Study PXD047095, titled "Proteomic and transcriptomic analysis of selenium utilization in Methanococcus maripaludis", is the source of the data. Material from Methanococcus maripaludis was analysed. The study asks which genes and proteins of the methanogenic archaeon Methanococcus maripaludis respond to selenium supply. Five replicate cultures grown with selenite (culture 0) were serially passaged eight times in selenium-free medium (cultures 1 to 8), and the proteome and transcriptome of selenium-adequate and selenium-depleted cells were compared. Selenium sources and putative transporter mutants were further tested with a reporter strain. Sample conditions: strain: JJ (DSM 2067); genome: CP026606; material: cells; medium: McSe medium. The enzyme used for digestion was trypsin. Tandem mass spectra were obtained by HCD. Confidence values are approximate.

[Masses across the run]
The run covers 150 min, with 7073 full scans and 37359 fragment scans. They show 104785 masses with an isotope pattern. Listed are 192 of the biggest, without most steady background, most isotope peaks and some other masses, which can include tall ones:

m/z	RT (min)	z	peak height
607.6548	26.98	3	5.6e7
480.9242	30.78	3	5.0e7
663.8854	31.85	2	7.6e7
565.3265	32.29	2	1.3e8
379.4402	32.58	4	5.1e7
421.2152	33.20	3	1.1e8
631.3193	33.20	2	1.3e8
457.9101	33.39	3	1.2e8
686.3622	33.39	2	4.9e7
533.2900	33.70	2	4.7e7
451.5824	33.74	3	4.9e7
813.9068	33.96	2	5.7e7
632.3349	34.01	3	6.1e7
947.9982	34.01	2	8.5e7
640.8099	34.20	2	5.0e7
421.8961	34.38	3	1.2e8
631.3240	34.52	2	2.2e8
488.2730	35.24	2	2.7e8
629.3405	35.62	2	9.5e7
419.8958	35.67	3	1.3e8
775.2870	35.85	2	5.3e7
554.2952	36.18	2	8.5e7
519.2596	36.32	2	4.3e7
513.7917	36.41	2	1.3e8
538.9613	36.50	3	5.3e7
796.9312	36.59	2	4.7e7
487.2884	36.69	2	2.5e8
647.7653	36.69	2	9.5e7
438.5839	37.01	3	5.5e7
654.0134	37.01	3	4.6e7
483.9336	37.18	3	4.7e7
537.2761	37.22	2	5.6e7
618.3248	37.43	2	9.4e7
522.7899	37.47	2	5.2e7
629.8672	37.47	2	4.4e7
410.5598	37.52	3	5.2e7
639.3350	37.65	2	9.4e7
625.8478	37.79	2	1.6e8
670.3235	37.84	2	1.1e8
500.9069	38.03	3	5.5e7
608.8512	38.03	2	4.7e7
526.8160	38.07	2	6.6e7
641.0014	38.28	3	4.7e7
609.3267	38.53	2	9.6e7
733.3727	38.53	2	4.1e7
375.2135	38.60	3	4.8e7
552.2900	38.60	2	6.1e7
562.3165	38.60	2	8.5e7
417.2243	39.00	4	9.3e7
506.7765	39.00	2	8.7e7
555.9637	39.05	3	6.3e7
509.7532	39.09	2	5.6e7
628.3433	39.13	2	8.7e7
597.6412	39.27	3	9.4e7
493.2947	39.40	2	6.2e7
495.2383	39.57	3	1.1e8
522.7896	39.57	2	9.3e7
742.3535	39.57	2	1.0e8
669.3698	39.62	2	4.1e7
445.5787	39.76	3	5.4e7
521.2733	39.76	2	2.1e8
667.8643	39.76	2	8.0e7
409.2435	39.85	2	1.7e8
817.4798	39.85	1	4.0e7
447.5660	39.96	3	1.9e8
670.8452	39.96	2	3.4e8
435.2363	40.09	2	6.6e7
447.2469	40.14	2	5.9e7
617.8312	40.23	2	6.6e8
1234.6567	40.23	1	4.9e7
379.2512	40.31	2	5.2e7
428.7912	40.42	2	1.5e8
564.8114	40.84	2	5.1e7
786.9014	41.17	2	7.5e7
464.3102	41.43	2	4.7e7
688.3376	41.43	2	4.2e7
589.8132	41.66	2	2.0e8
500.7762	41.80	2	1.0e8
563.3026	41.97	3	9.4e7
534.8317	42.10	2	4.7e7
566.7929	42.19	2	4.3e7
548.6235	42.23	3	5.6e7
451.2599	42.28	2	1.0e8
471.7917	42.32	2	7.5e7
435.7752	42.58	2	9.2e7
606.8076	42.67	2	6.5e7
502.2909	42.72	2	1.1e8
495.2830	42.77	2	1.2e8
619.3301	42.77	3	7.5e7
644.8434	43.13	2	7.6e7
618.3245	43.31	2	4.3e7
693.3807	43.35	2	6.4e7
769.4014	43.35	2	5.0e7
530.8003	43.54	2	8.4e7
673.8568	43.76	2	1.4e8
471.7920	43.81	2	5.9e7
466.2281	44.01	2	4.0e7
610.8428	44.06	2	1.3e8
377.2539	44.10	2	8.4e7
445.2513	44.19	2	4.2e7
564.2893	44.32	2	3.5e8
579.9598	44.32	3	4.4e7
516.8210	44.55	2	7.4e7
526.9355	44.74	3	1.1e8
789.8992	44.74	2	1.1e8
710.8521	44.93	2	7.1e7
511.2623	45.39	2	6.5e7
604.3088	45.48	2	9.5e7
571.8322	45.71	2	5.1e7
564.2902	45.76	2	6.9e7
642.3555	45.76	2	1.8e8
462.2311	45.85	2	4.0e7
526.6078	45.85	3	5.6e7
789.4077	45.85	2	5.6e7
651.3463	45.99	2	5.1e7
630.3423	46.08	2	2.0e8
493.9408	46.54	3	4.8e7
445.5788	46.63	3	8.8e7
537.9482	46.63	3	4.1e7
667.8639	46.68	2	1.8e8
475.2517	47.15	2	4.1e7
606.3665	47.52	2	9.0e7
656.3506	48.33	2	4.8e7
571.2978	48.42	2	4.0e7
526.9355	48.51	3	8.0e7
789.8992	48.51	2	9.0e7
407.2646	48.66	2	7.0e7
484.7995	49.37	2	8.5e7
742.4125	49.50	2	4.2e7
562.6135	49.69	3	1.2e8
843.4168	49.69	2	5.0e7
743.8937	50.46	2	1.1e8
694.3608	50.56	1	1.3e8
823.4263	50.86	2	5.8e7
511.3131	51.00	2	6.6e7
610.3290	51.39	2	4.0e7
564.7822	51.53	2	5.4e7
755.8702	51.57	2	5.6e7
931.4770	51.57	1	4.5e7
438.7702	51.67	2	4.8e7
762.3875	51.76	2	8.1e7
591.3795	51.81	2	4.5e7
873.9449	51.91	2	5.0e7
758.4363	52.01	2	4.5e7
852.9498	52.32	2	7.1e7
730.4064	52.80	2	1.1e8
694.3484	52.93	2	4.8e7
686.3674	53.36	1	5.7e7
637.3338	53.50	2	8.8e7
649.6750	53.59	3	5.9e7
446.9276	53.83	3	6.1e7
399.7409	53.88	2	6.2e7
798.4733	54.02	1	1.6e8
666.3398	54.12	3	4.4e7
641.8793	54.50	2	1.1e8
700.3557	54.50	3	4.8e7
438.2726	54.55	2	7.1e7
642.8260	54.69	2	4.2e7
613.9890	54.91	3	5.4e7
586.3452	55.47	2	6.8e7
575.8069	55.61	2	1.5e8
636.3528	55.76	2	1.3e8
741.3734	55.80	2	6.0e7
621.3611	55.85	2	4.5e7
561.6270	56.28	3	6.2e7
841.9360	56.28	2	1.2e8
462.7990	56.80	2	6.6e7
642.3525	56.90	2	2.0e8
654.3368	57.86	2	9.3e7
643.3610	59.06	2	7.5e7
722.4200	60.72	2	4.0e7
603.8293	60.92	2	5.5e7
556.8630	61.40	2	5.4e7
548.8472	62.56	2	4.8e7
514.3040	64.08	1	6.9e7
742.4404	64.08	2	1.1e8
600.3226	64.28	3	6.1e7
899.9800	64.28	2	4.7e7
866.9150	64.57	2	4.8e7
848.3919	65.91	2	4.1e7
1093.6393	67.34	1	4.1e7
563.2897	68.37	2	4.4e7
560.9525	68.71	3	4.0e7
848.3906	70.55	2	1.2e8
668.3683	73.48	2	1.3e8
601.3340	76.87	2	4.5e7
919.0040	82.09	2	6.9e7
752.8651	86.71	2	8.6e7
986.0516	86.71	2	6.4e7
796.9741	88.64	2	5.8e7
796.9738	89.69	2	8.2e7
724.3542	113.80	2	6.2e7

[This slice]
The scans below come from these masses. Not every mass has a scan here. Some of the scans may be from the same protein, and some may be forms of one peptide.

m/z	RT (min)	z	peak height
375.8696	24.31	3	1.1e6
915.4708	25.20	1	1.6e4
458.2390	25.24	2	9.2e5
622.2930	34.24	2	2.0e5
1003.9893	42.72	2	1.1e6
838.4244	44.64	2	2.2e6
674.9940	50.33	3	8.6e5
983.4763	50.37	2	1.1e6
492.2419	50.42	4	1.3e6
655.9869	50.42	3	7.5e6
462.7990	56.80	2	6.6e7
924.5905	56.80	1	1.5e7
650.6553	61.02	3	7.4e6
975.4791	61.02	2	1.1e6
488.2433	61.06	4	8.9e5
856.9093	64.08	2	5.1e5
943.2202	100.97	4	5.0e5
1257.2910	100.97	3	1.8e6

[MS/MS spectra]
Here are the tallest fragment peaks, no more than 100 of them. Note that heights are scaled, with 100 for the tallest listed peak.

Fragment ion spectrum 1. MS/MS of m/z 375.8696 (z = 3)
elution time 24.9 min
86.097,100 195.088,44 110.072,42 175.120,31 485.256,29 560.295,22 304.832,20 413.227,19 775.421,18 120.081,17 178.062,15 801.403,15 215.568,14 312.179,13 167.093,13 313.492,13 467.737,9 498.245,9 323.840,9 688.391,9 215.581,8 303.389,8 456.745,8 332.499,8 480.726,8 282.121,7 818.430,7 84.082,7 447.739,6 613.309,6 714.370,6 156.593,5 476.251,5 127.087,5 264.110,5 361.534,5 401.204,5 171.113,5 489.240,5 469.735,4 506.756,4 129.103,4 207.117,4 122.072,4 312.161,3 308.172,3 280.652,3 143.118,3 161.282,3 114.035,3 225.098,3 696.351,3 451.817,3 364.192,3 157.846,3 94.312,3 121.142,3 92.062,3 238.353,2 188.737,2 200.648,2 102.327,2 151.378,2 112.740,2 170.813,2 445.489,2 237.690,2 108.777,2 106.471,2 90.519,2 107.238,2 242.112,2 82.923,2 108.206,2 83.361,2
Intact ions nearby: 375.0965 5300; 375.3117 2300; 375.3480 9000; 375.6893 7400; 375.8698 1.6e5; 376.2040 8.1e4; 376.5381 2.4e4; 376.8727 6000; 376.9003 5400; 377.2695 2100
Sequences that fit:
- (carb)-IGHSKFTHR (prob. 0.45)
- IGHSK(carb)FTHR (prob. 0.30)
Peak annotations (best match): 84.082 [Imm-K-NH3]; 86.097 [Imm-L/I]; 110.072 [Imm-H]; 120.081 [Imm-F]; 129.103 [a1]; 156.593 [y2 2+]; 167.093 [GH-CO internal]; 175.120 [y1]; 195.088 [GH internal]; 207.117 [y3 2+]; 225.098 [HS internal]; 264.110 [GHS-H2O internal]; 280.652 [y4 2+]; 282.121 [GHS internal]; 304.832 [y7 3+]; 312.179 [y2]; 323.840 [y8 3+]; 413.227 [y3]; 447.739 [y7-H2O 2+]; 456.745 [y7 2+]; 485.256 [y8 2+]; 560.295 [y4]; 688.391 [y5]; 696.351 [b6-NH3]; 775.421 [y6]

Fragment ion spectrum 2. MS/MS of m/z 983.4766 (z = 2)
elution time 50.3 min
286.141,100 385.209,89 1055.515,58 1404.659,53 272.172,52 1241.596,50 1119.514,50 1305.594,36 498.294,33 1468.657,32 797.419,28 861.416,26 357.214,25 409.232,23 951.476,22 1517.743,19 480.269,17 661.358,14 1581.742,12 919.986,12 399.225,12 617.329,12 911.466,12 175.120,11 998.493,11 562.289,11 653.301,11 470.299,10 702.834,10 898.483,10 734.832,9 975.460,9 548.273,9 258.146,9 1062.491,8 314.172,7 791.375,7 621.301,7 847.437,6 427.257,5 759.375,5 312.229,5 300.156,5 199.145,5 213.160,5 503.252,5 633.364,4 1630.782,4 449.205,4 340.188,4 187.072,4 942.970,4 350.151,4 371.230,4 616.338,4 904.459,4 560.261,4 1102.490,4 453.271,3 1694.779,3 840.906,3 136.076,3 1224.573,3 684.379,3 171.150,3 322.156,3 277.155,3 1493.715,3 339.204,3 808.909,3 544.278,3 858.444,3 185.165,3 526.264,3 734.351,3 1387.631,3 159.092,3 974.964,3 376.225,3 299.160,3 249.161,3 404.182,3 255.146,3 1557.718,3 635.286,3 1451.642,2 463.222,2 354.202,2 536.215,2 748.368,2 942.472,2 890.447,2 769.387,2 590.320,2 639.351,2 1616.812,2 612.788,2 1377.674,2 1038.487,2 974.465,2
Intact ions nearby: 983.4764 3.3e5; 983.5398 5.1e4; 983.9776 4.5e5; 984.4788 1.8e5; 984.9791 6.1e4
Sequences that fit:
- ADVVIYWGSNPM(ox)HAHPR (prob. 0.95)
Peak annotations: 136.076 [Imm-Y]; 159.092 [Imm-W]; 171.150 [VV-CO internal]; 175.120 [y1]; 185.165 [VI-CO internal]; 187.072 [b2]; 199.145 [VV internal]; 213.160 [VI internal]; 249.161 [IY-CO internal]; 255.146 [y2-NH3]; 258.146 [a3]; 272.172 [y2]; 277.155 [IY internal]; 286.141 [b3]; 312.229 [VVI internal]; 314.172 [DVV internal]; 322.156 [YW-CO internal]; 350.151 [YW internal]; 357.214 [a4]; 376.225 [VIY internal]; 385.209 [b4]; 409.232 [y3]; 427.257 [DVVI internal]; 470.299 [a5]; 480.269 [y4]; 498.294 [b5]; 560.261 [y10 2+]; 617.329 [y5]; 621.301 [y11-CH4SO 2+]; 633.364 [a6]; 653.301 [y11 2+]; 661.358 [b6]; 702.834 [y12-CH4SO 2+]; 734.832 [y12 2+]; 759.375 [y13-CH4SO 2+]; 791.375 [y13 2+]; 797.419 [y7-CH4SO]; 808.909 [y14-CH4SO 2+]; 840.906 [y14 2+]; 847.437 [b7]; 858.444 [y15-CH4SO 2+]; 861.416 [y7]; 890.447 [y15 2+]; 904.459 [b8]; 911.466 [y8-CH4SO]; 951.476 [prec-CH4SO 2+]; 974.465 [prec-H2O 2+]; 974.964 [prec-NH3 2+]; 975.460 [y8]; 998.493 [y9-CH4SO]; 1055.515 [y10-CH4SO]; 1062.491 [y9]; 1102.490 [y10-NH3]; 1119.514 [y10]; 1241.596 [y11-CH4SO]; 1305.594 [y11]; 1404.659 [y12-CH4SO]; 1451.642 [y12-NH3]; 1468.657 [y12]; 1493.715 [b14-CH4SO]; 1517.743 [y13-CH4SO]; 1557.718 [b14]; 1581.742 [y13]; 1616.812 [y14-CH4SO]; 1630.782 [b15-CH4SO]; 1694.779 [b15]

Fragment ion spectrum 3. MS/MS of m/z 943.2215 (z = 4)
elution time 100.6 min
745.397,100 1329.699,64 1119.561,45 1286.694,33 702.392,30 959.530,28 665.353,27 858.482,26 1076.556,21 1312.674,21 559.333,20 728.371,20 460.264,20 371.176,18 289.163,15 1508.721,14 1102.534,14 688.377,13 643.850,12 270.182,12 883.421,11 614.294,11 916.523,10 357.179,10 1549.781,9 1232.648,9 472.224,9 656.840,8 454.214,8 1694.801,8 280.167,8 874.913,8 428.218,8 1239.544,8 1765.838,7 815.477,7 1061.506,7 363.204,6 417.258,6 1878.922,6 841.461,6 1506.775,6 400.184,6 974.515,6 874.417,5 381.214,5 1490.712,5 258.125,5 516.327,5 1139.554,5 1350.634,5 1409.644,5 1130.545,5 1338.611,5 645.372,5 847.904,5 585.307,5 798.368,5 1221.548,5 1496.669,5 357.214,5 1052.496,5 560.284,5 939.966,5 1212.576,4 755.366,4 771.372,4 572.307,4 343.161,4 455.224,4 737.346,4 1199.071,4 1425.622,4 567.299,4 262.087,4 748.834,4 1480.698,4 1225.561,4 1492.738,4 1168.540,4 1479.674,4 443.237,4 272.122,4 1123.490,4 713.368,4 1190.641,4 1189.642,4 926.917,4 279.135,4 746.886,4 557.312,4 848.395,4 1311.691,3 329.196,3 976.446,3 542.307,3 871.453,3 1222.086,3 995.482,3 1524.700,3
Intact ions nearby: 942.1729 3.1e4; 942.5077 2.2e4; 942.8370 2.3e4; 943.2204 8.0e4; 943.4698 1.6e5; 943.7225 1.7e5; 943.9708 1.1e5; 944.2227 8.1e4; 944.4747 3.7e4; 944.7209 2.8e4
Sequences that fit:
- GIVSNTAEVC(cam)HGPSVWALQDVGYPIC(cam)TLGEVK(carb)NR (prob. 0.90)
Peak annotations: 258.125 [WA internal]; 262.087 [C(cam)T internal]; 270.182 [b3]; 272.122 [DVG internal]; 280.167 [y4 2+]; 289.163 [y2]; 343.161 [QDV internal]; 357.179 [LQD internal]; 357.214 [b4]; 371.176 [PIC(cam) internal]; 400.184 [QDVG internal]; 428.218 [ALQD internal]; 443.237 [y3-NH3]; 460.264 [y3]; 472.224 [PIC(cam)T internal]; 542.307 [y4-NH3]; 559.333 [y4]; 560.284 [y9 2+]; 572.307 [b6]; 585.307 [PIC(cam)TL internal]; 656.840 [y11-NH3 2+]; 665.353 [y11 2+]; 688.377 [y5]; 728.371 [y6-NH3]; 745.397 [y6]; 746.886 [y12 2+]; 755.366 [b8-NH3]; 841.461 [y7-NH3]; 847.904 [b16 2+]; 858.482 [y7]; 871.453 [b9]; 874.417 [b17-H2O 2+]; 874.913 [b17-NH3 2+]; 883.421 [b17 2+]; 939.966 [b18 2+]; 959.530 [y8]; 995.482 [b19-NH3 2+]; 1052.496 [b20-H2O 2+]; 1061.506 [b20 2+]; 1102.534 [y9-NH3]; 1119.561 [y9]; 1130.545 [b22-H2O 2+]; 1139.554 [b22 2+]; 1168.540 [b11]; 1212.576 [b23-NH3 2+]; 1225.561 [b12]; 1232.648 [y10]; 1311.691 [y11-H2O]; 1312.674 [y11-NH3]; 1329.699 [y11]; 1409.644 [b14]; 1490.712 [b15-H2O]; 1508.721 [b15]; 1549.781 [y13]; 1694.801 [b16]; 1765.838 [b17]; 1878.922 [b18]

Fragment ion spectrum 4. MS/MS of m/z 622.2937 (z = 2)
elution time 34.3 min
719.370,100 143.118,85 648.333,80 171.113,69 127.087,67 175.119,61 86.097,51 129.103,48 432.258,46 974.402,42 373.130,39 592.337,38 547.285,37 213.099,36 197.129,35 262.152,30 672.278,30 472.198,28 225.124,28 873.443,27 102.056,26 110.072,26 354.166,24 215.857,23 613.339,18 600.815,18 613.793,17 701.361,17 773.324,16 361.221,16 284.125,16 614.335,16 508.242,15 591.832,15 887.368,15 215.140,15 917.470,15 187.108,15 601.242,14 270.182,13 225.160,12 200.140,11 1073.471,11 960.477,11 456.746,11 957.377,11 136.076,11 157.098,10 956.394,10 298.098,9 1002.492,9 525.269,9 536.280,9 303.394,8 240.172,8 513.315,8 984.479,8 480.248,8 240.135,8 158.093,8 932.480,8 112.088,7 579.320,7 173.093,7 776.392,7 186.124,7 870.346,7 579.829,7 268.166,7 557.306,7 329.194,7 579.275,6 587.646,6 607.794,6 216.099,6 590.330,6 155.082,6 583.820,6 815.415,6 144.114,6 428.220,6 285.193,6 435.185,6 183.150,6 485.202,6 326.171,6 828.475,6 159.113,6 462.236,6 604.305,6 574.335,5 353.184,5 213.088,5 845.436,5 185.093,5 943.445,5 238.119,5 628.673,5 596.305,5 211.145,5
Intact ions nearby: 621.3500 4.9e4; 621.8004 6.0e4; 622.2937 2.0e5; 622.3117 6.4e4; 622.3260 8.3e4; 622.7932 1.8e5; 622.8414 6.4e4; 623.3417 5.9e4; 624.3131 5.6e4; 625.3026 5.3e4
Sequences that fit:
- GIVSNTAEVC(cam)HG (prob. 0.99)
Peak annotations: 86.097 [Imm-L/I]; 102.056 [Imm-E]; 110.072 [Imm-H]; 143.118 [a2]; 171.113 [b2]; 213.099 [y2]; 270.182 [b3]; 373.130 [y3]; 435.185 [y8-H2O 2+]; 472.198 [y4]; 601.242 [y5]; 672.278 [y6]; 773.324 [y7]; 870.346 [y8-NH3]; 887.368 [y8]; 956.394 [y9-H2O]; 957.377 [y9-NH3]; 974.402 [y9]; 1073.471 [y10]

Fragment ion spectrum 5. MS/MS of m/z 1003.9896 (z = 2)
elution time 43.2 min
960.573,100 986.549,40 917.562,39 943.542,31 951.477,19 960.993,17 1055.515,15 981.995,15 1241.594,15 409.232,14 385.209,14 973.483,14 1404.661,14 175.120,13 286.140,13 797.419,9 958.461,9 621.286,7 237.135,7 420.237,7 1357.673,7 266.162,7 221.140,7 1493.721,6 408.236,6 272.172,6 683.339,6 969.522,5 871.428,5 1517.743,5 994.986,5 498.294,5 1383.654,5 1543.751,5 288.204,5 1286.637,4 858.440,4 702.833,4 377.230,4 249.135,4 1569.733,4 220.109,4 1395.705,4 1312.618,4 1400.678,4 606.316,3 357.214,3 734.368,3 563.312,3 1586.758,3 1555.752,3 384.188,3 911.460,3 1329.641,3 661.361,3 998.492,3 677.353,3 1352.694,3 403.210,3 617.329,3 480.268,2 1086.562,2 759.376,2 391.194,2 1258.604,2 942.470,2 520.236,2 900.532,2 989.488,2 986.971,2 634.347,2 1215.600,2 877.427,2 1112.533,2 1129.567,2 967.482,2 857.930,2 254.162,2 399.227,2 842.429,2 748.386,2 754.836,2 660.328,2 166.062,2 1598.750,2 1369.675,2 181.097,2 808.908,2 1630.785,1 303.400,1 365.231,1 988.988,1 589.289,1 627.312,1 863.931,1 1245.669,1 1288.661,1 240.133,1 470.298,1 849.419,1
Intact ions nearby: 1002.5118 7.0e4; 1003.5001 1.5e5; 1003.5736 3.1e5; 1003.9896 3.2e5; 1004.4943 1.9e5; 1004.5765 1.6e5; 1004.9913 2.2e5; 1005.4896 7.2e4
Sequences that fit:
- ADVVIYWGSNPM(cam)HAHPR (prob. 0.35)
- ADVVIYWGSNPMH(cam)AHPR (prob. 0.05)
Peak annotations (best match): 175.120 [y1]; 254.162 [y2-H2O]; 272.172 [y2]; 286.140 [b3]; 357.214 [a4]; 385.209 [b4]; 409.232 [y3]; 470.298 [a5]; 480.268 [y4]; 498.294 [b5]; 617.329 [y5]; 661.361 [b6]; 973.483 [b9-H2O]; 994.986 [prec-H2O 2+]; 1598.750 [b14]

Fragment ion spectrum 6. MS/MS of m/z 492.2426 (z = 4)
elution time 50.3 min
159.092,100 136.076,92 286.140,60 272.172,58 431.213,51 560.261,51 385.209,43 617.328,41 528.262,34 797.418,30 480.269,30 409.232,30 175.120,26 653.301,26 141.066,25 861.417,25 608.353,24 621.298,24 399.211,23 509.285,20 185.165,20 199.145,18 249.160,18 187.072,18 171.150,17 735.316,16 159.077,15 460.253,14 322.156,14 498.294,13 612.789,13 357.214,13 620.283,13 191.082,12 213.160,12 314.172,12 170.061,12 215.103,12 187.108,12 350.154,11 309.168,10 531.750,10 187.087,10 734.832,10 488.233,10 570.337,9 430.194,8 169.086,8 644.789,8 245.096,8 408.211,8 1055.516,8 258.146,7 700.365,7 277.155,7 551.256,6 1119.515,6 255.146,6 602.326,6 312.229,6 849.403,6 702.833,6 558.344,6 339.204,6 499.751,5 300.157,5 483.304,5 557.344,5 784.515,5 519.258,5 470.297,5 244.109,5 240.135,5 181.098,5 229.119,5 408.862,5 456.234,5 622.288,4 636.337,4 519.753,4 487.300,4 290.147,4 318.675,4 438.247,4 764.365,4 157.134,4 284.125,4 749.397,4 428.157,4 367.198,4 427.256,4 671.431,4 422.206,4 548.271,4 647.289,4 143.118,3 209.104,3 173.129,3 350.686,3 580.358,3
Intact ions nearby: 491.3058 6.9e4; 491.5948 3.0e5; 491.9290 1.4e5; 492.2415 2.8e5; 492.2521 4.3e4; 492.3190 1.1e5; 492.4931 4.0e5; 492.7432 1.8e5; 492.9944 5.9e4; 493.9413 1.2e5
Same neutral mass as scan 2, in a different charge state and at about the same time. The peaks in common include that scan's y3, y4, y5, y7, y10, y10 2+, y11 2+ and y12 2+.
Sequences that fit:
- ADVVIYWGSNPM(ox)HAHPR (prob. 0.99)
Peak annotations: 136.076 [Imm-Y]; 159.077 [a2]; 159.092 [Imm-W]; 171.150 [VV-CO internal]; 175.120 [y1]; 185.165 [VI-CO internal]; 187.072 [b2]; 187.108 [DV-CO internal]; 199.145 [VV internal]; 209.104 [HA internal]; 213.160 [VI internal]; 215.103 [DV internal]; 244.109 [WG internal]; 245.096 [PM(ox) internal]; 249.160 [IY-CO internal]; 255.146 [y2-NH3]; 258.146 [a3]; 272.172 [y2]; 277.155 [IY internal]; 286.140 [b3]; 309.168 [y5 2+]; 312.229 [VVI internal]; 314.172 [DVV internal]; 322.156 [YW-CO internal]; 350.154 [YW internal]; 357.214 [a4]; 367.198 [b4-H2O]; 385.209 [b4]; 399.211 [y7-CH4SO 2+]; 409.232 [y3]; 427.256 [DVVI internal]; 431.213 [y7 2+]; 456.234 [y8-CH4SO 2+]; 470.297 [a5]; 480.269 [y4]; 488.233 [y8 2+]; 498.294 [b5]; 499.751 [y9-CH4SO 2+]; 528.262 [y10-CH4SO 2+]; 531.750 [y9 2+]; 551.256 [y10-H2O 2+]; 560.261 [y10 2+]; 617.328 [y5]; 621.298 [y11-CH4SO 2+]; 644.789 [y11-NH3 2+]; 653.301 [y11 2+]; 700.365 [y6-CH4SO]; 702.833 [y12-CH4SO 2+]; 734.832 [y12 2+]; 764.365 [y6]; 797.418 [y7-CH4SO]; 861.417 [y7]; 1055.516 [y10-CH4SO]; 1119.515 [y10]

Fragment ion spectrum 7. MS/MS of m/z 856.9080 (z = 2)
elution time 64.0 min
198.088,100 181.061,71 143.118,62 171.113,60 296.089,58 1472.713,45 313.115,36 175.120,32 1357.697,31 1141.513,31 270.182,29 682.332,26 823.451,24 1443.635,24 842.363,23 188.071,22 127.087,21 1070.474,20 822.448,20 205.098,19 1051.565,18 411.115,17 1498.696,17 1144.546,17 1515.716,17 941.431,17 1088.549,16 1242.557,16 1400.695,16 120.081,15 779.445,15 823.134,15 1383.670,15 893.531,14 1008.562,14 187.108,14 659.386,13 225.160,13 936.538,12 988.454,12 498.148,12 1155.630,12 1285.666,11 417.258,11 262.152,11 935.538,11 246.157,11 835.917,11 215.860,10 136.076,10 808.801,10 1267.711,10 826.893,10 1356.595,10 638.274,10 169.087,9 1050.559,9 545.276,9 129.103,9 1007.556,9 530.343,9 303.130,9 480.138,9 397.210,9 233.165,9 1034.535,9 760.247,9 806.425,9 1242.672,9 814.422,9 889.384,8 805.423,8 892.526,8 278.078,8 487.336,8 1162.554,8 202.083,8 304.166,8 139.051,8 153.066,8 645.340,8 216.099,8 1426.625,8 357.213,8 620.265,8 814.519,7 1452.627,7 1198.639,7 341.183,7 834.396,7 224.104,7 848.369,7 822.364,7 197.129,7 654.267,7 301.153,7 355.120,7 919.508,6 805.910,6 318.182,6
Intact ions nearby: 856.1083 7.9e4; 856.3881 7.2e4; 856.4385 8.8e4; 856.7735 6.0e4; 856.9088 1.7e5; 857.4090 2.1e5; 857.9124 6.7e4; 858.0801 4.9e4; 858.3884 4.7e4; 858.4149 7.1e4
Relative to scan 4, the neutral mass is about 469.23 Da heavier. Recurring here: that scan's b2 and b3. Moved by the same mass: scan 4's y2 to 682.332 (y6 here), y3 to 842.363 (y7 here), y4 to 941.431 (y8 here), y5 to 1070.474 (y9 here), y6 to 1141.513 (y10 here).
Sequences that fit:
- GIVSNTAEVC(cam)HGPSVW (prob. 0.99)
Peak annotations: 143.118 [a2]; 171.113 [b2]; 205.098 [y1]; 270.182 [b3]; 301.153 [VSN internal]; 303.130 [SNT internal]; 304.166 [y2]; 341.183 [GPSV internal]; 355.120 [C(cam)HG internal]; 357.213 [b4]; 545.276 [y5]; 682.332 [y6]; 842.363 [y7]; 941.431 [y8]; 1070.474 [y9]; 1141.513 [y10]; 1242.557 [y11]; 1356.595 [y12]; 1443.635 [y13]

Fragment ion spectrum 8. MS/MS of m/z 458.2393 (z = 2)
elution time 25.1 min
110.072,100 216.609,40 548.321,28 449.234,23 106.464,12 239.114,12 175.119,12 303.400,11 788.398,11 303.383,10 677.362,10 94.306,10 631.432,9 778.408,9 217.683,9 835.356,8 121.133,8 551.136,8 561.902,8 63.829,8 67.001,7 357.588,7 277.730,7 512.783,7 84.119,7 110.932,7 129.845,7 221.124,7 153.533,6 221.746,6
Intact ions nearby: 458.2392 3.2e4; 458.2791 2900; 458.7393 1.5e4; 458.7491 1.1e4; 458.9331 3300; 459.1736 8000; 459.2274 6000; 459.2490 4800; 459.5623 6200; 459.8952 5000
Sequences that fit:
- HTEPLYR (prob. 0.95)
Peak annotations: 110.072 [Imm-H]; 175.119 [y1]; 239.114 [b2]; 449.234 [prec-H2O 2+]; 548.321 [y4]; 677.362 [y5]; 778.408 [y6]

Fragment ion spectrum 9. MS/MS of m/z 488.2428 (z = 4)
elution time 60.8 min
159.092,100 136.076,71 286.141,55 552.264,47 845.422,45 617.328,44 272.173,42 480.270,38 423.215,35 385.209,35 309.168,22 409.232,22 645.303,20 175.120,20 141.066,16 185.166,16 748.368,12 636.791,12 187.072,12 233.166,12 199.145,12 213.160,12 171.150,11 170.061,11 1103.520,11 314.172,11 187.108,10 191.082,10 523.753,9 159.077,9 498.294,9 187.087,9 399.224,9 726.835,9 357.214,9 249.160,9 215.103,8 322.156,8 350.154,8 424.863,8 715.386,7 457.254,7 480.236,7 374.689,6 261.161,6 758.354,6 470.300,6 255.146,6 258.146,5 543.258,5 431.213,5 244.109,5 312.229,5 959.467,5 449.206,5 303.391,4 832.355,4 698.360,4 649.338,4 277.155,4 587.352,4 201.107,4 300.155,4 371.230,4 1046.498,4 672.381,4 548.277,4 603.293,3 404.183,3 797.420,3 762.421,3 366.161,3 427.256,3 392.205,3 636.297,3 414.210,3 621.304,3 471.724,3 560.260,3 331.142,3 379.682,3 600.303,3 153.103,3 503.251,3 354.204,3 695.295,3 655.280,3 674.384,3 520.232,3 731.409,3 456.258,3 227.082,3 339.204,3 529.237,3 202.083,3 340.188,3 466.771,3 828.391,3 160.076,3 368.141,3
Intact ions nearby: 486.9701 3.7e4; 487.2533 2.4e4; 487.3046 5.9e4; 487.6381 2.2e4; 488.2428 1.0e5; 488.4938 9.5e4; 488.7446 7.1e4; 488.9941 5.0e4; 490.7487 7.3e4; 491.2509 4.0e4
Compared with scan 2, this peptide measures about 16.00 Da lighter. The peaks in common include that scan's b3, b4, b5, y1, y2, y3, y4 and y5. Shifted by that mass, divided by the ion's charge: that scan's y7 to 845.422, y8 to 959.467, y9 to 1046.498, y10 to 1103.520, y10 2+ to 552.264.
Sequences that fit:
- ADVVIYWGSNPMHAHPR (prob. 0.99)
Peak annotations: 136.076 [Imm-Y]; 159.077 [a2]; 159.092 [Imm-W]; 171.150 [VV-CO internal]; 175.120 [y1]; 185.166 [VI-CO internal]; 187.072 [b2]; 187.108 [DV-CO internal]; 199.145 [VV internal]; 202.083 [SN internal]; 213.160 [VI internal]; 215.103 [DV internal]; 244.109 [WG internal]; 249.160 [IY-CO internal]; 255.146 [y2-NH3]; 258.146 [a3]; 272.173 [y2]; 277.155 [IY internal]; 286.141 [b3]; 309.168 [y5 2+]; 312.229 [VVI internal]; 314.172 [DVV internal]; 331.142 [WGS internal]; 357.214 [a4]; 366.161 [PMH internal]; 374.689 [y6 2+]; 385.209 [b4]; 392.205 [y3-NH3]; 409.232 [y3]; 423.215 [y7 2+]; 427.256 [DVVI internal]; 470.300 [a5]; 471.724 [y8-NH3 2+]; 480.236 [y8 2+]; 480.270 [y4]; 498.294 [b5]; 523.753 [y9 2+]; 543.258 [y10-H2O 2+]; 552.264 [y10 2+]; 600.303 [y5-NH3]; 617.328 [y5]; 636.297 [y11-H2O 2+]; 636.791 [y11-NH3 2+]; 645.303 [y11 2+]; 726.835 [y12 2+]; 748.368 [y6]; 828.391 [y7-NH3]; 845.422 [y7]; 959.467 [y8]; 1046.498 [y9]; 1103.520 [y10]

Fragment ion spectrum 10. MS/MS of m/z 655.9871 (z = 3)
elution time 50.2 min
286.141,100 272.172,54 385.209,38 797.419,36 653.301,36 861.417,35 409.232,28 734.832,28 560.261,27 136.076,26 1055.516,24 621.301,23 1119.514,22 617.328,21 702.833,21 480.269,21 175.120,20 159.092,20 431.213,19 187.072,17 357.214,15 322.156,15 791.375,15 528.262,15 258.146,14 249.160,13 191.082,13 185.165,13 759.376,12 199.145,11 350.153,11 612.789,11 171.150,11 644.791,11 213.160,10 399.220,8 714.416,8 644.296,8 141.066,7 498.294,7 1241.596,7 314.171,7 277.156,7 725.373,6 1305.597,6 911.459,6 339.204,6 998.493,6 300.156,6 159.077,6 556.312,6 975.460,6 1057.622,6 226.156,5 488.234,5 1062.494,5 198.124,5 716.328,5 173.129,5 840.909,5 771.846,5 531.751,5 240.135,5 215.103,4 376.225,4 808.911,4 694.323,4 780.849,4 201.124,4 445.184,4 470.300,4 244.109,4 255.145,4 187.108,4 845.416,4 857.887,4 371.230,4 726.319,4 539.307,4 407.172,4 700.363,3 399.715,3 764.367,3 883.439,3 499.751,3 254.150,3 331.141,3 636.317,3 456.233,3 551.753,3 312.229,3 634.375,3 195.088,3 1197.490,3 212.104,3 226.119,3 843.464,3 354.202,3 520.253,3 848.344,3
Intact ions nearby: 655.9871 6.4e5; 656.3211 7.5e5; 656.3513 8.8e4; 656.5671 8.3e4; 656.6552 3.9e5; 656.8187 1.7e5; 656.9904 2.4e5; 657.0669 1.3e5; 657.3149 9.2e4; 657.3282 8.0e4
The same neutral mass as scan 2, in a different charge state and at about the same time. The peaks in common include that scan's y9, y10, y10 2+, y11, y11 2+, y12 2+, y13 2+ and y14 2+.
Sequences that fit:
- ADVVIYWGSNPM(ox)HAHPR (prob. 0.99)
Peak annotations: 136.076 [Imm-Y]; 159.077 [a2]; 159.092 [Imm-W]; 171.150 [VV-CO internal]; 175.120 [y1]; 185.165 [VI-CO internal]; 187.072 [b2]; 187.108 [DV-CO internal]; 199.145 [VV internal]; 212.104 [NP internal]; 213.160 [VI internal]; 215.103 [DV internal]; 244.109 [WG internal]; 249.160 [IY-CO internal]; 255.145 [y2-NH3]; 258.146 [a3]; 272.172 [y2]; 277.156 [IY internal]; 286.141 [b3]; 312.229 [VVI internal]; 314.171 [DVV internal]; 322.156 [YW-CO internal]; 331.141 [WGS internal]; 350.153 [YW internal]; 357.214 [a4]; 376.225 [VIY internal]; 385.209 [b4]; 407.172 [YWG internal]; 409.232 [y3]; 431.213 [y7 2+]; 445.184 [WGSN internal]; 456.233 [y8-CH4SO 2+]; 470.300 [a5]; 480.269 [y4]; 488.234 [y8 2+]; 498.294 [b5]; 499.751 [y9-CH4SO 2+]; 520.253 [IYWG internal]; 528.262 [y10-CH4SO 2+]; 531.751 [y9 2+]; 551.753 [y10-NH3 2+]; 560.261 [y10 2+]; 617.328 [y5]; 621.301 [y11-CH4SO 2+]; 644.296 [y11-H2O 2+]; 644.791 [y11-NH3 2+]; 653.301 [y11 2+]; 700.363 [y6-CH4SO]; 702.833 [y12-CH4SO 2+]; 726.319 [y12-NH3 2+]; 734.832 [y12 2+]; 759.376 [y13-CH4SO 2+]; 764.367 [y6]; 791.375 [y13 2+]; 797.419 [y7-CH4SO]; 808.911 [y14-CH4SO 2+]; 840.909 [y14 2+]; 861.417 [y7]; 911.459 [y8-CH4SO]; 975.460 [y8]; 998.493 [y9-CH4SO]; 1055.516 [y10-CH4SO]; 1062.494 [y9]; 1119.514 [y10]; 1241.596 [y11-CH4SO]; 1305.597 [y11]

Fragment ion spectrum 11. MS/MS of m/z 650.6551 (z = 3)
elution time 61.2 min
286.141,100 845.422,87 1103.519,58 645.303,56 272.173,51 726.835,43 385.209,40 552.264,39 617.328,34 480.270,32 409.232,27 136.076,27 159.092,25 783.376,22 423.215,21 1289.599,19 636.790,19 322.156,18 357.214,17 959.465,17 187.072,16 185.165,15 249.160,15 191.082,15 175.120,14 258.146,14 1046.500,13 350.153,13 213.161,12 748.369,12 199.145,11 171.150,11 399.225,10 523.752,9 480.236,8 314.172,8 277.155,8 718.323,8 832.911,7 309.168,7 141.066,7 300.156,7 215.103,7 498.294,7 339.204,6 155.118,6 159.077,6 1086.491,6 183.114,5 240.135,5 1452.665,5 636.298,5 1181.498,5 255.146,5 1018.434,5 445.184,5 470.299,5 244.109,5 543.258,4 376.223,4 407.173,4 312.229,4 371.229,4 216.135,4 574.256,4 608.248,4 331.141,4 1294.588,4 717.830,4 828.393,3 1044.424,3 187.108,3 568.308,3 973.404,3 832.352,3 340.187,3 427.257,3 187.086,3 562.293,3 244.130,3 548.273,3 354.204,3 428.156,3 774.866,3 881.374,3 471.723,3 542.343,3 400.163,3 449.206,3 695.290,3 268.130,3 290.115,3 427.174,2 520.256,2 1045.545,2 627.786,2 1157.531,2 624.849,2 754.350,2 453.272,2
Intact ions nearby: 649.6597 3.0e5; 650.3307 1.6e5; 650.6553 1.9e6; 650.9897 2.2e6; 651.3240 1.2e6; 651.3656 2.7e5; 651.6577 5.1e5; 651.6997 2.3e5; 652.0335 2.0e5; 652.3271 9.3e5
The same neutral mass as scan 9, at another charge and at about the same time. Recurring here: scan 9's y8, y8 2+, y9, y9 2+, y10, y10 2+, y11 2+ and y12 2+.
Sequences that fit:
- ADVVIYWGSNPMHAHPR (prob. 0.99)
Peak annotations: 136.076 [Imm-Y]; 159.077 [a2]; 159.092 [Imm-W]; 171.150 [VV-CO internal]; 175.120 [y1]; 185.165 [VI-CO internal]; 187.072 [b2]; 187.108 [DV-CO internal]; 199.145 [VV internal]; 213.161 [VI internal]; 215.103 [DV internal]; 244.109 [WG internal]; 249.160 [IY-CO internal]; 255.146 [y2-NH3]; 258.146 [a3]; 268.130 [b3-H2O]; 272.173 [y2]; 277.155 [IY internal]; 286.141 [b3]; 309.168 [y5 2+]; 312.229 [VVI internal]; 314.172 [DVV internal]; 322.156 [YW-CO internal]; 331.141 [WGS internal]; 350.153 [YW internal]; 357.214 [a4]; 376.223 [VIY internal]; 385.209 [b4]; 407.173 [YWG internal]; 409.232 [y3]; 423.215 [y7 2+]; 427.257 [DVVI internal]; 445.184 [WGSN internal]; 470.299 [a5]; 471.723 [y8-NH3 2+]; 480.236 [y8 2+]; 480.270 [y4]; 498.294 [b5]; 520.256 [IYWG internal]; 523.752 [y9 2+]; 543.258 [y10-H2O 2+]; 552.264 [y10 2+]; 574.256 [PMHAH internal]; 617.328 [y5]; 636.298 [y11-H2O 2+]; 636.790 [y11-NH3 2+]; 645.303 [y11 2+]; 717.830 [y12-H2O 2+]; 718.323 [y12-NH3 2+]; 726.835 [y12 2+]; 748.369 [y6]; 774.866 [y13-NH3 2+]; 783.376 [y13 2+]; 828.393 [y7-NH3]; 832.911 [y14 2+]; 845.422 [y7]; 959.465 [y8]; 1046.500 [y9]; 1086.491 [y10-NH3]; 1103.519 [y10]; 1289.599 [y11]; 1452.665 [y12]

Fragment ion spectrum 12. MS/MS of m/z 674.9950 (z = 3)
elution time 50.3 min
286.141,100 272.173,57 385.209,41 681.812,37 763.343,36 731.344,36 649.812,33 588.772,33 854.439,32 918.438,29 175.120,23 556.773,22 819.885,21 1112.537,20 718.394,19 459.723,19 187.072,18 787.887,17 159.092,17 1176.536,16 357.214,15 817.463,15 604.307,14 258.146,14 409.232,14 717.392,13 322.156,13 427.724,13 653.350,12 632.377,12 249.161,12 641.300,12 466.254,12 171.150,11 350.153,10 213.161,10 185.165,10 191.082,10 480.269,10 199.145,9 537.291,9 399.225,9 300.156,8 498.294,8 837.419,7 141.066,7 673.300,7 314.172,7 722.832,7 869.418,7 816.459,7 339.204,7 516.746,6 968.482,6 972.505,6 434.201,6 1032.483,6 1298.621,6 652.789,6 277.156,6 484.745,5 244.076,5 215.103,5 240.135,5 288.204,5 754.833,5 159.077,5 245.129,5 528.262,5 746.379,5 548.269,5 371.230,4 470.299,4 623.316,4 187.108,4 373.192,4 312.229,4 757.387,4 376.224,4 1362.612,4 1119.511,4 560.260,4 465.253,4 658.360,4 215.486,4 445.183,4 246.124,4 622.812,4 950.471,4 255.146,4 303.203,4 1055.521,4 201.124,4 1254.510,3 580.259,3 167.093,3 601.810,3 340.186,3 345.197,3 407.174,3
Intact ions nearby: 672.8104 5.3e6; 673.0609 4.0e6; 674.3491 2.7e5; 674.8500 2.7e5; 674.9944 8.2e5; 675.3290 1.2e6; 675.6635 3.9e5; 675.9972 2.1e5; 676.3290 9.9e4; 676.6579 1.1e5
Sequences that fit:
- ADVVIYWGSNPM(ox)H(cam)AHPR (prob. 0.40)
- ADVVIYWGSNPM(ox)HAH(cam)PR (prob. 0.30)
Peak annotations (best match): 159.077 [a2]; 159.092 [Imm-W]; 171.150 [VV-CO internal]; 175.120 [y1]; 185.165 [VI-CO internal]; 187.072 [b2]; 187.108 [DV-CO internal]; 199.145 [VV internal]; 213.161 [VI internal]; 215.103 [DV internal]; 249.161 [IY-CO internal]; 255.146 [y2-NH3]; 258.146 [a3]; 272.173 [y2]; 277.156 [IY internal]; 286.141 [b3]; 312.229 [VVI internal]; 314.172 [DVV internal]; 322.156 [YW-CO internal]; 350.153 [YW internal]; 357.214 [a4]; 376.224 [VIY internal]; 385.209 [b4]; 407.174 [YWG internal]; 409.232 [y3]; 427.724 [y7-CH4SO 2+]; 445.183 [WGSN internal]; 459.723 [y7 2+]; 470.299 [a5]; 480.269 [y4]; 484.745 [y8-CH4SO 2+]; 498.294 [b5]; 516.746 [y8 2+]; 528.262 [y9-CH4SO 2+]; 556.773 [y10-CH4SO 2+]; 560.260 [y9 2+]; 580.259 [y10-NH3 2+]; 588.772 [y10 2+]; 649.812 [y11-CH4SO 2+]; 673.300 [y11-NH3 2+]; 681.812 [y11 2+]; 731.344 [y12-CH4SO 2+]; 754.833 [y12-NH3 2+]; 757.387 [y6-CH4SO]; 763.343 [y12 2+]; 787.887 [y13-CH4SO 2+]; 819.885 [y13 2+]; 837.419 [y14-CH4SO 2+]; 854.439 [y7-CH4SO]; 869.418 [y14 2+]; 918.438 [y7]; 968.482 [y8-CH4SO]; 1032.483 [y8]; 1055.521 [y9-CH4SO]; 1112.537 [y10-CH4SO]; 1119.511 [y9]; 1176.536 [y10]; 1298.621 [y11-CH4SO]; 1362.612 [y11]

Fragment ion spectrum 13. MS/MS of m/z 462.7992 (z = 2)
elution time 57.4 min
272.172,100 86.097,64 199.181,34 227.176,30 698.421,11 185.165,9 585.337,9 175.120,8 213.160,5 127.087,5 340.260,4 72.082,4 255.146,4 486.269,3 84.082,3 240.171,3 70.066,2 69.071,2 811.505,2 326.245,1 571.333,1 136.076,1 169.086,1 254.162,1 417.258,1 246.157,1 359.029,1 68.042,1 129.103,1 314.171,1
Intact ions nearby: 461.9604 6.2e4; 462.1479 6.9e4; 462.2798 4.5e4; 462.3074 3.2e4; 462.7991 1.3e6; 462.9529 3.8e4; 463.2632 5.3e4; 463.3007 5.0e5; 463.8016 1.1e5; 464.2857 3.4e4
Sequences that fit:
- ILIVVDPR (prob. 0.99)
Peak annotations: 70.066 [Imm-P]; 72.082 [Imm-V]; 86.097 [Imm-L/I]; 175.120 [y1]; 185.165 [IV-CO internal]; 199.181 [a2]; 213.160 [IV internal]; 227.176 [b2]; 254.162 [y2-H2O]; 255.146 [y2-NH3]; 272.172 [y2]; 314.171 [VVD internal]; 326.245 [LIV internal]; 340.260 [b3]; 486.269 [y4]; 585.337 [y5]; 698.421 [y6]; 811.505 [y7]

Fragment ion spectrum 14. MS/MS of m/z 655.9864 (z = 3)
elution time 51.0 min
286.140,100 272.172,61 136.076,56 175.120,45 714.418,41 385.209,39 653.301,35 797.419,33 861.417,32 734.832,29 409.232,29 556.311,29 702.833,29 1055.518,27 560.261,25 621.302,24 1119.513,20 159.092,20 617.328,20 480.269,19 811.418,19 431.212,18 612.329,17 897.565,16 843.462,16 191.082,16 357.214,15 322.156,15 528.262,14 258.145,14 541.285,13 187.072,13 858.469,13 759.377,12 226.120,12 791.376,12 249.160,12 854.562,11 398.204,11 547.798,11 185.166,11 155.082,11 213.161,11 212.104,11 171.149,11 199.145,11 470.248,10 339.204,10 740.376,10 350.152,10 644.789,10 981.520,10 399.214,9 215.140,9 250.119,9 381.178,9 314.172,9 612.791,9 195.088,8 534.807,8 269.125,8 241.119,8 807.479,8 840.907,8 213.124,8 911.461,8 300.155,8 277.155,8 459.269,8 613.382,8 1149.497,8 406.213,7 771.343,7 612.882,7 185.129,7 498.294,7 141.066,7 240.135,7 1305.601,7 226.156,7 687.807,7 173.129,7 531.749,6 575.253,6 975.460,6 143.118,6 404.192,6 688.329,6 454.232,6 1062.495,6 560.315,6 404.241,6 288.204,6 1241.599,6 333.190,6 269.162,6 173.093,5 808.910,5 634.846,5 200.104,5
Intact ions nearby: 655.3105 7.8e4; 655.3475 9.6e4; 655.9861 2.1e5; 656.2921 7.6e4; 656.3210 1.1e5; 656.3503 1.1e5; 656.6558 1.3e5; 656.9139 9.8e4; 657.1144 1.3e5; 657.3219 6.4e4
Same neutral mass as scan 2, at another charge. Shared peaks include that scan's y9, y10, y10 2+, y11, y11 2+, y12 2+, y13 2+ and y14 2+.
Sequences that fit:
- ADVVIYWGSNPM(ox)HAHPR (prob. 0.99)
Peak annotations: 136.076 [Imm-Y]; 159.092 [Imm-W]; 171.149 [VV-CO internal]; 175.120 [y1]; 185.166 [VI-CO internal]; 187.072 [b2]; 199.145 [VV internal]; 212.104 [NP internal]; 213.161 [VI internal]; 249.160 [IY-CO internal]; 258.145 [a3]; 272.172 [y2]; 277.155 [IY internal]; 286.140 [b3]; 314.172 [DVV internal]; 322.156 [YW-CO internal]; 350.152 [YW internal]; 357.214 [a4]; 385.209 [b4]; 399.214 [y7-CH4SO 2+]; 409.232 [y3]; 431.212 [y7 2+]; 480.269 [y4]; 498.294 [b5]; 528.262 [y10-CH4SO 2+]; 531.749 [y9 2+]; 560.261 [y10 2+]; 617.328 [y5]; 621.302 [y11-CH4SO 2+]; 644.789 [y11-NH3 2+]; 653.301 [y11 2+]; 702.833 [y12-CH4SO 2+]; 734.832 [y12 2+]; 759.377 [y13-CH4SO 2+]; 791.376 [y13 2+]; 797.419 [y7-CH4SO]; 808.910 [y14-CH4SO 2+]; 840.907 [y14 2+]; 861.417 [y7]; 911.461 [y8-CH4SO]; 975.460 [y8]; 1055.518 [y10-CH4SO]; 1062.495 [y9]; 1119.513 [y10]; 1241.599 [y11-CH4SO]; 1305.601 [y11]

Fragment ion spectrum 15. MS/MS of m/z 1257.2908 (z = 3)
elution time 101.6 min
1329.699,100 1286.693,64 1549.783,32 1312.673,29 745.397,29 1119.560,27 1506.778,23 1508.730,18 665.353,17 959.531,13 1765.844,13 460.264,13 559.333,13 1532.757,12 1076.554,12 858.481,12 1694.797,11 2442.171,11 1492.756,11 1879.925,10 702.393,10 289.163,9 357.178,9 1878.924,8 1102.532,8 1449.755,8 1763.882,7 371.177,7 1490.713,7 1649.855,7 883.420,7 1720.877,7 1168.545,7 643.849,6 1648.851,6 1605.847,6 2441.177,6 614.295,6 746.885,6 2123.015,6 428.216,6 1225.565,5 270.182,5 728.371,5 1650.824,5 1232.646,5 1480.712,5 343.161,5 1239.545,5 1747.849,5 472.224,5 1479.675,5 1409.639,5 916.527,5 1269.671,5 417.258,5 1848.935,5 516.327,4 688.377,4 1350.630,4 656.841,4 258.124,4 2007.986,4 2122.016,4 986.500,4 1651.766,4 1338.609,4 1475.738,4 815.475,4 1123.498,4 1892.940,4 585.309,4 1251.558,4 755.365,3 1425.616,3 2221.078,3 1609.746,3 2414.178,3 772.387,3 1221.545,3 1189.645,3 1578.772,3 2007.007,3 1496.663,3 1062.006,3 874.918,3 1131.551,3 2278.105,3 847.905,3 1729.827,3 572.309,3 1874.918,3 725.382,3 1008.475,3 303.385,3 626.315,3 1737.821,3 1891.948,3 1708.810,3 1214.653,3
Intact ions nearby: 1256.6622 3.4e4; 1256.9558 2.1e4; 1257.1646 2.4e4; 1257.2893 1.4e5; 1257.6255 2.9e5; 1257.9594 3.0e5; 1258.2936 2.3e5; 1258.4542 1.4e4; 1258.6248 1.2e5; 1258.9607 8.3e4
Same neutral mass as scan 3, at another charge. Recurring here: scan 3's y7, y8, y9, y10, y11, y11 2+, y12 2+ and y13.
Sequences that fit:
- GIVSNTAEVC(cam)HGPSVWALQDVGYPIC(cam)TLGEVK(carb)NR (prob. 0.90)
Peak annotations: 258.124 [WA internal]; 270.182 [b3]; 289.163 [y2]; 343.161 [QDV internal]; 357.178 [LQD internal]; 371.177 [PIC(cam) internal]; 428.216 [ALQD internal]; 460.264 [y3]; 472.224 [PIC(cam)T internal]; 559.333 [y4]; 572.309 [b6]; 585.309 [PIC(cam)TL internal]; 626.315 [b7-NH3]; 656.841 [y11-NH3 2+]; 665.353 [y11 2+]; 688.377 [y5]; 728.371 [y6-NH3]; 745.397 [y6]; 746.885 [y12 2+]; 755.365 [b8-NH3]; 772.387 [b8]; 847.905 [b16 2+]; 858.481 [y7]; 883.420 [b17 2+]; 959.531 [y8]; 1102.532 [y9-NH3]; 1119.560 [y9]; 1168.545 [b11]; 1225.565 [b12]; 1232.646 [y10]; 1312.673 [y11-NH3]; 1329.699 [y11]; 1475.738 [y12-NH3]; 1490.713 [b15-H2O]; 1492.756 [y12]; 1508.730 [b15]; 1532.757 [y13-NH3]; 1549.783 [y13]; 1648.851 [y14]; 1649.855 [y14 isotope]; 1694.797 [b16]; 1763.882 [y15]; 1765.844 [b17]; 1874.918 [y16-NH3]; 1878.924 [b18]; 1879.925 [b18 isotope]; 1891.948 [y16]; 1892.940 [y16 isotope]; 2122.016 [b20]; 2123.015 [b20 isotope]; 2221.078 [b21]; 2278.105 [b22]; 2441.177 [b23]; 2442.171 [b23 isotope]

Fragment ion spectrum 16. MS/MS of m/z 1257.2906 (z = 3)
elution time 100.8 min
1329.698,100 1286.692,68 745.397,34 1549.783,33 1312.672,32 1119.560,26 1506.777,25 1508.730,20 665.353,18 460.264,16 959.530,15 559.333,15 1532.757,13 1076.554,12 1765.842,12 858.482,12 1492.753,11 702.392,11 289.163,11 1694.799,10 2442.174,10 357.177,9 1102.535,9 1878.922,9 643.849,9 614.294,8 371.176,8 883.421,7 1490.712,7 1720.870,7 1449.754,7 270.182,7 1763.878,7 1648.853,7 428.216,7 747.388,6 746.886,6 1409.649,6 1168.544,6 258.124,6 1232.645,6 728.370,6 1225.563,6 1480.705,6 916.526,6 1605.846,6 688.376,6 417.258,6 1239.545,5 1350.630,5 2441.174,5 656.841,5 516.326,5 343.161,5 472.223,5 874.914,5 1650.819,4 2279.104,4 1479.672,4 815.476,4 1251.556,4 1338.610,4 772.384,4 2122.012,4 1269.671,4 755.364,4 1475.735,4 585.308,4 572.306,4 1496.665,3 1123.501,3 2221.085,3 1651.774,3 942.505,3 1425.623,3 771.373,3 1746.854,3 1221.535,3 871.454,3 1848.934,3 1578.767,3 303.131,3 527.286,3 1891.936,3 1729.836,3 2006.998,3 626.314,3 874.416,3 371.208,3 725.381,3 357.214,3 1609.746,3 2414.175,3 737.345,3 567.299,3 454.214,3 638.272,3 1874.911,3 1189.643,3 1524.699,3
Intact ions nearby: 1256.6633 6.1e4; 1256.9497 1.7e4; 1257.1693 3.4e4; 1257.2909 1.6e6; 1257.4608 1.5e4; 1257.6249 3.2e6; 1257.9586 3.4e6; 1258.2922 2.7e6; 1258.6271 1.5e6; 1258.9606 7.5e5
Same precursor as scan 15. Shared peaks include scan 15's y11, y11 2+, y12, y12 2+, y13, y14, y15 and y16.
Sequences that fit:
- GIVSNTAEVC(cam)HGPSVWALQDVGYPIC(cam)TLGEVK(carb)NR (prob. 0.90)
Peak annotations: 258.124 [WA internal]; 270.182 [b3]; 289.163 [y2]; 303.131 [SNT internal]; 343.161 [QDV internal]; 357.177 [LQD internal]; 357.214 [b4]; 371.176 [PIC(cam) internal]; 371.208 [WAL internal]; 428.216 [ALQD internal]; 460.264 [y3]; 472.223 [PIC(cam)T internal]; 559.333 [y4]; 572.306 [b6]; 585.308 [PIC(cam)TL internal]; 626.314 [b7-NH3]; 656.841 [y11-NH3 2+]; 665.353 [y11 2+]; 688.376 [y5]; 728.370 [y6-NH3]; 745.397 [y6]; 746.886 [y12 2+]; 747.388 [y12 2+ isotope]; 755.364 [b8-NH3]; 772.384 [b8]; 858.482 [y7]; 871.454 [b9]; 874.416 [b17-H2O 2+]; 874.914 [b17-NH3 2+]; 883.421 [b17 2+]; 942.505 [y8-NH3]; 959.530 [y8]; 1102.535 [y9-NH3]; 1119.560 [y9]; 1168.544 [b11]; 1225.563 [b12]; 1232.645 [y10]; 1312.672 [y11-NH3]; 1329.698 [y11]; 1409.649 [b14]; 1475.735 [y12-NH3]; 1490.712 [b15-H2O]; 1492.753 [y12]; 1508.730 [b15]; 1532.757 [y13-NH3]; 1549.783 [y13]; 1648.853 [y14]; 1694.799 [b16]; 1746.854 [y15-NH3]; 1763.878 [y15]; 1765.842 [b17]; 1874.911 [y16-NH3]; 1878.922 [b18]; 1891.936 [y16]; 2006.998 [b19]; 2122.012 [b20]; 2221.085 [b21]; 2441.174 [b23]; 2442.174 [b23 isotope]

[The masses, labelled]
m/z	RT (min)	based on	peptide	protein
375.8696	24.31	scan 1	(carb)-IGHSKFTHR (only a guess)	fwdB, if the peptide is right
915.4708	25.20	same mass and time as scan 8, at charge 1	HTEPLYR	fwdB
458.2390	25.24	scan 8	HTEPLYR	fwdB
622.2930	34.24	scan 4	GIVSNTAEVC(cam)HG	fwdB
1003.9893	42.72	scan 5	ADVVIYWGSNPM(cam)HAHPR (only a guess)	fwdB, if the peptide is right
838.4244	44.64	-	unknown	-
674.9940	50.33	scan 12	ADVVIYWGSNPM(ox)H(cam)AHPR (only a guess)	fwdB, if the peptide is right
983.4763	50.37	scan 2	ADVVIYWGSNPM(ox)HAHPR	fwdB
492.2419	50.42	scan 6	ADVVIYWGSNPM(ox)HAHPR	fwdB
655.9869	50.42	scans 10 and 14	ADVVIYWGSNPM(ox)HAHPR	fwdB
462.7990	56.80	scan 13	ILIVVDPR	fwdB
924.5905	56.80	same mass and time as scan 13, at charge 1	ILIVVDPR	fwdB
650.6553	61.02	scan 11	ADVVIYWGSNPMHAHPR	fwdB
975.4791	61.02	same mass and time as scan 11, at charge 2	ADVVIYWGSNPMHAHPR	fwdB
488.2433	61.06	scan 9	ADVVIYWGSNPMHAHPR	fwdB
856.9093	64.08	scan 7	GIVSNTAEVC(cam)HGPSVW	fwdB
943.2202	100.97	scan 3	GIVSNTAEVC(cam)HGPSVWALQDVGYPIC(cam)TLGEVK(carb)NR	fwdB
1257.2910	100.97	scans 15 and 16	GIVSNTAEVC(cam)HGPSVWALQDVGYPIC(cam)TLGEVK(carb)NR	fwdB

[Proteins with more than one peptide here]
- Scans 2, 3, 4, 6, 7, 8, 9, 10, 11, 13, 14, 15 and 16: 6 peptides of Formylmethanofuran dehydrogenase subunit B (fwdB, A0A2L1C8P9). These scans cover residues 51-57, 111-161 and 183-190 of its 434 residues. Scans 1, 5 and 12 may belong here too.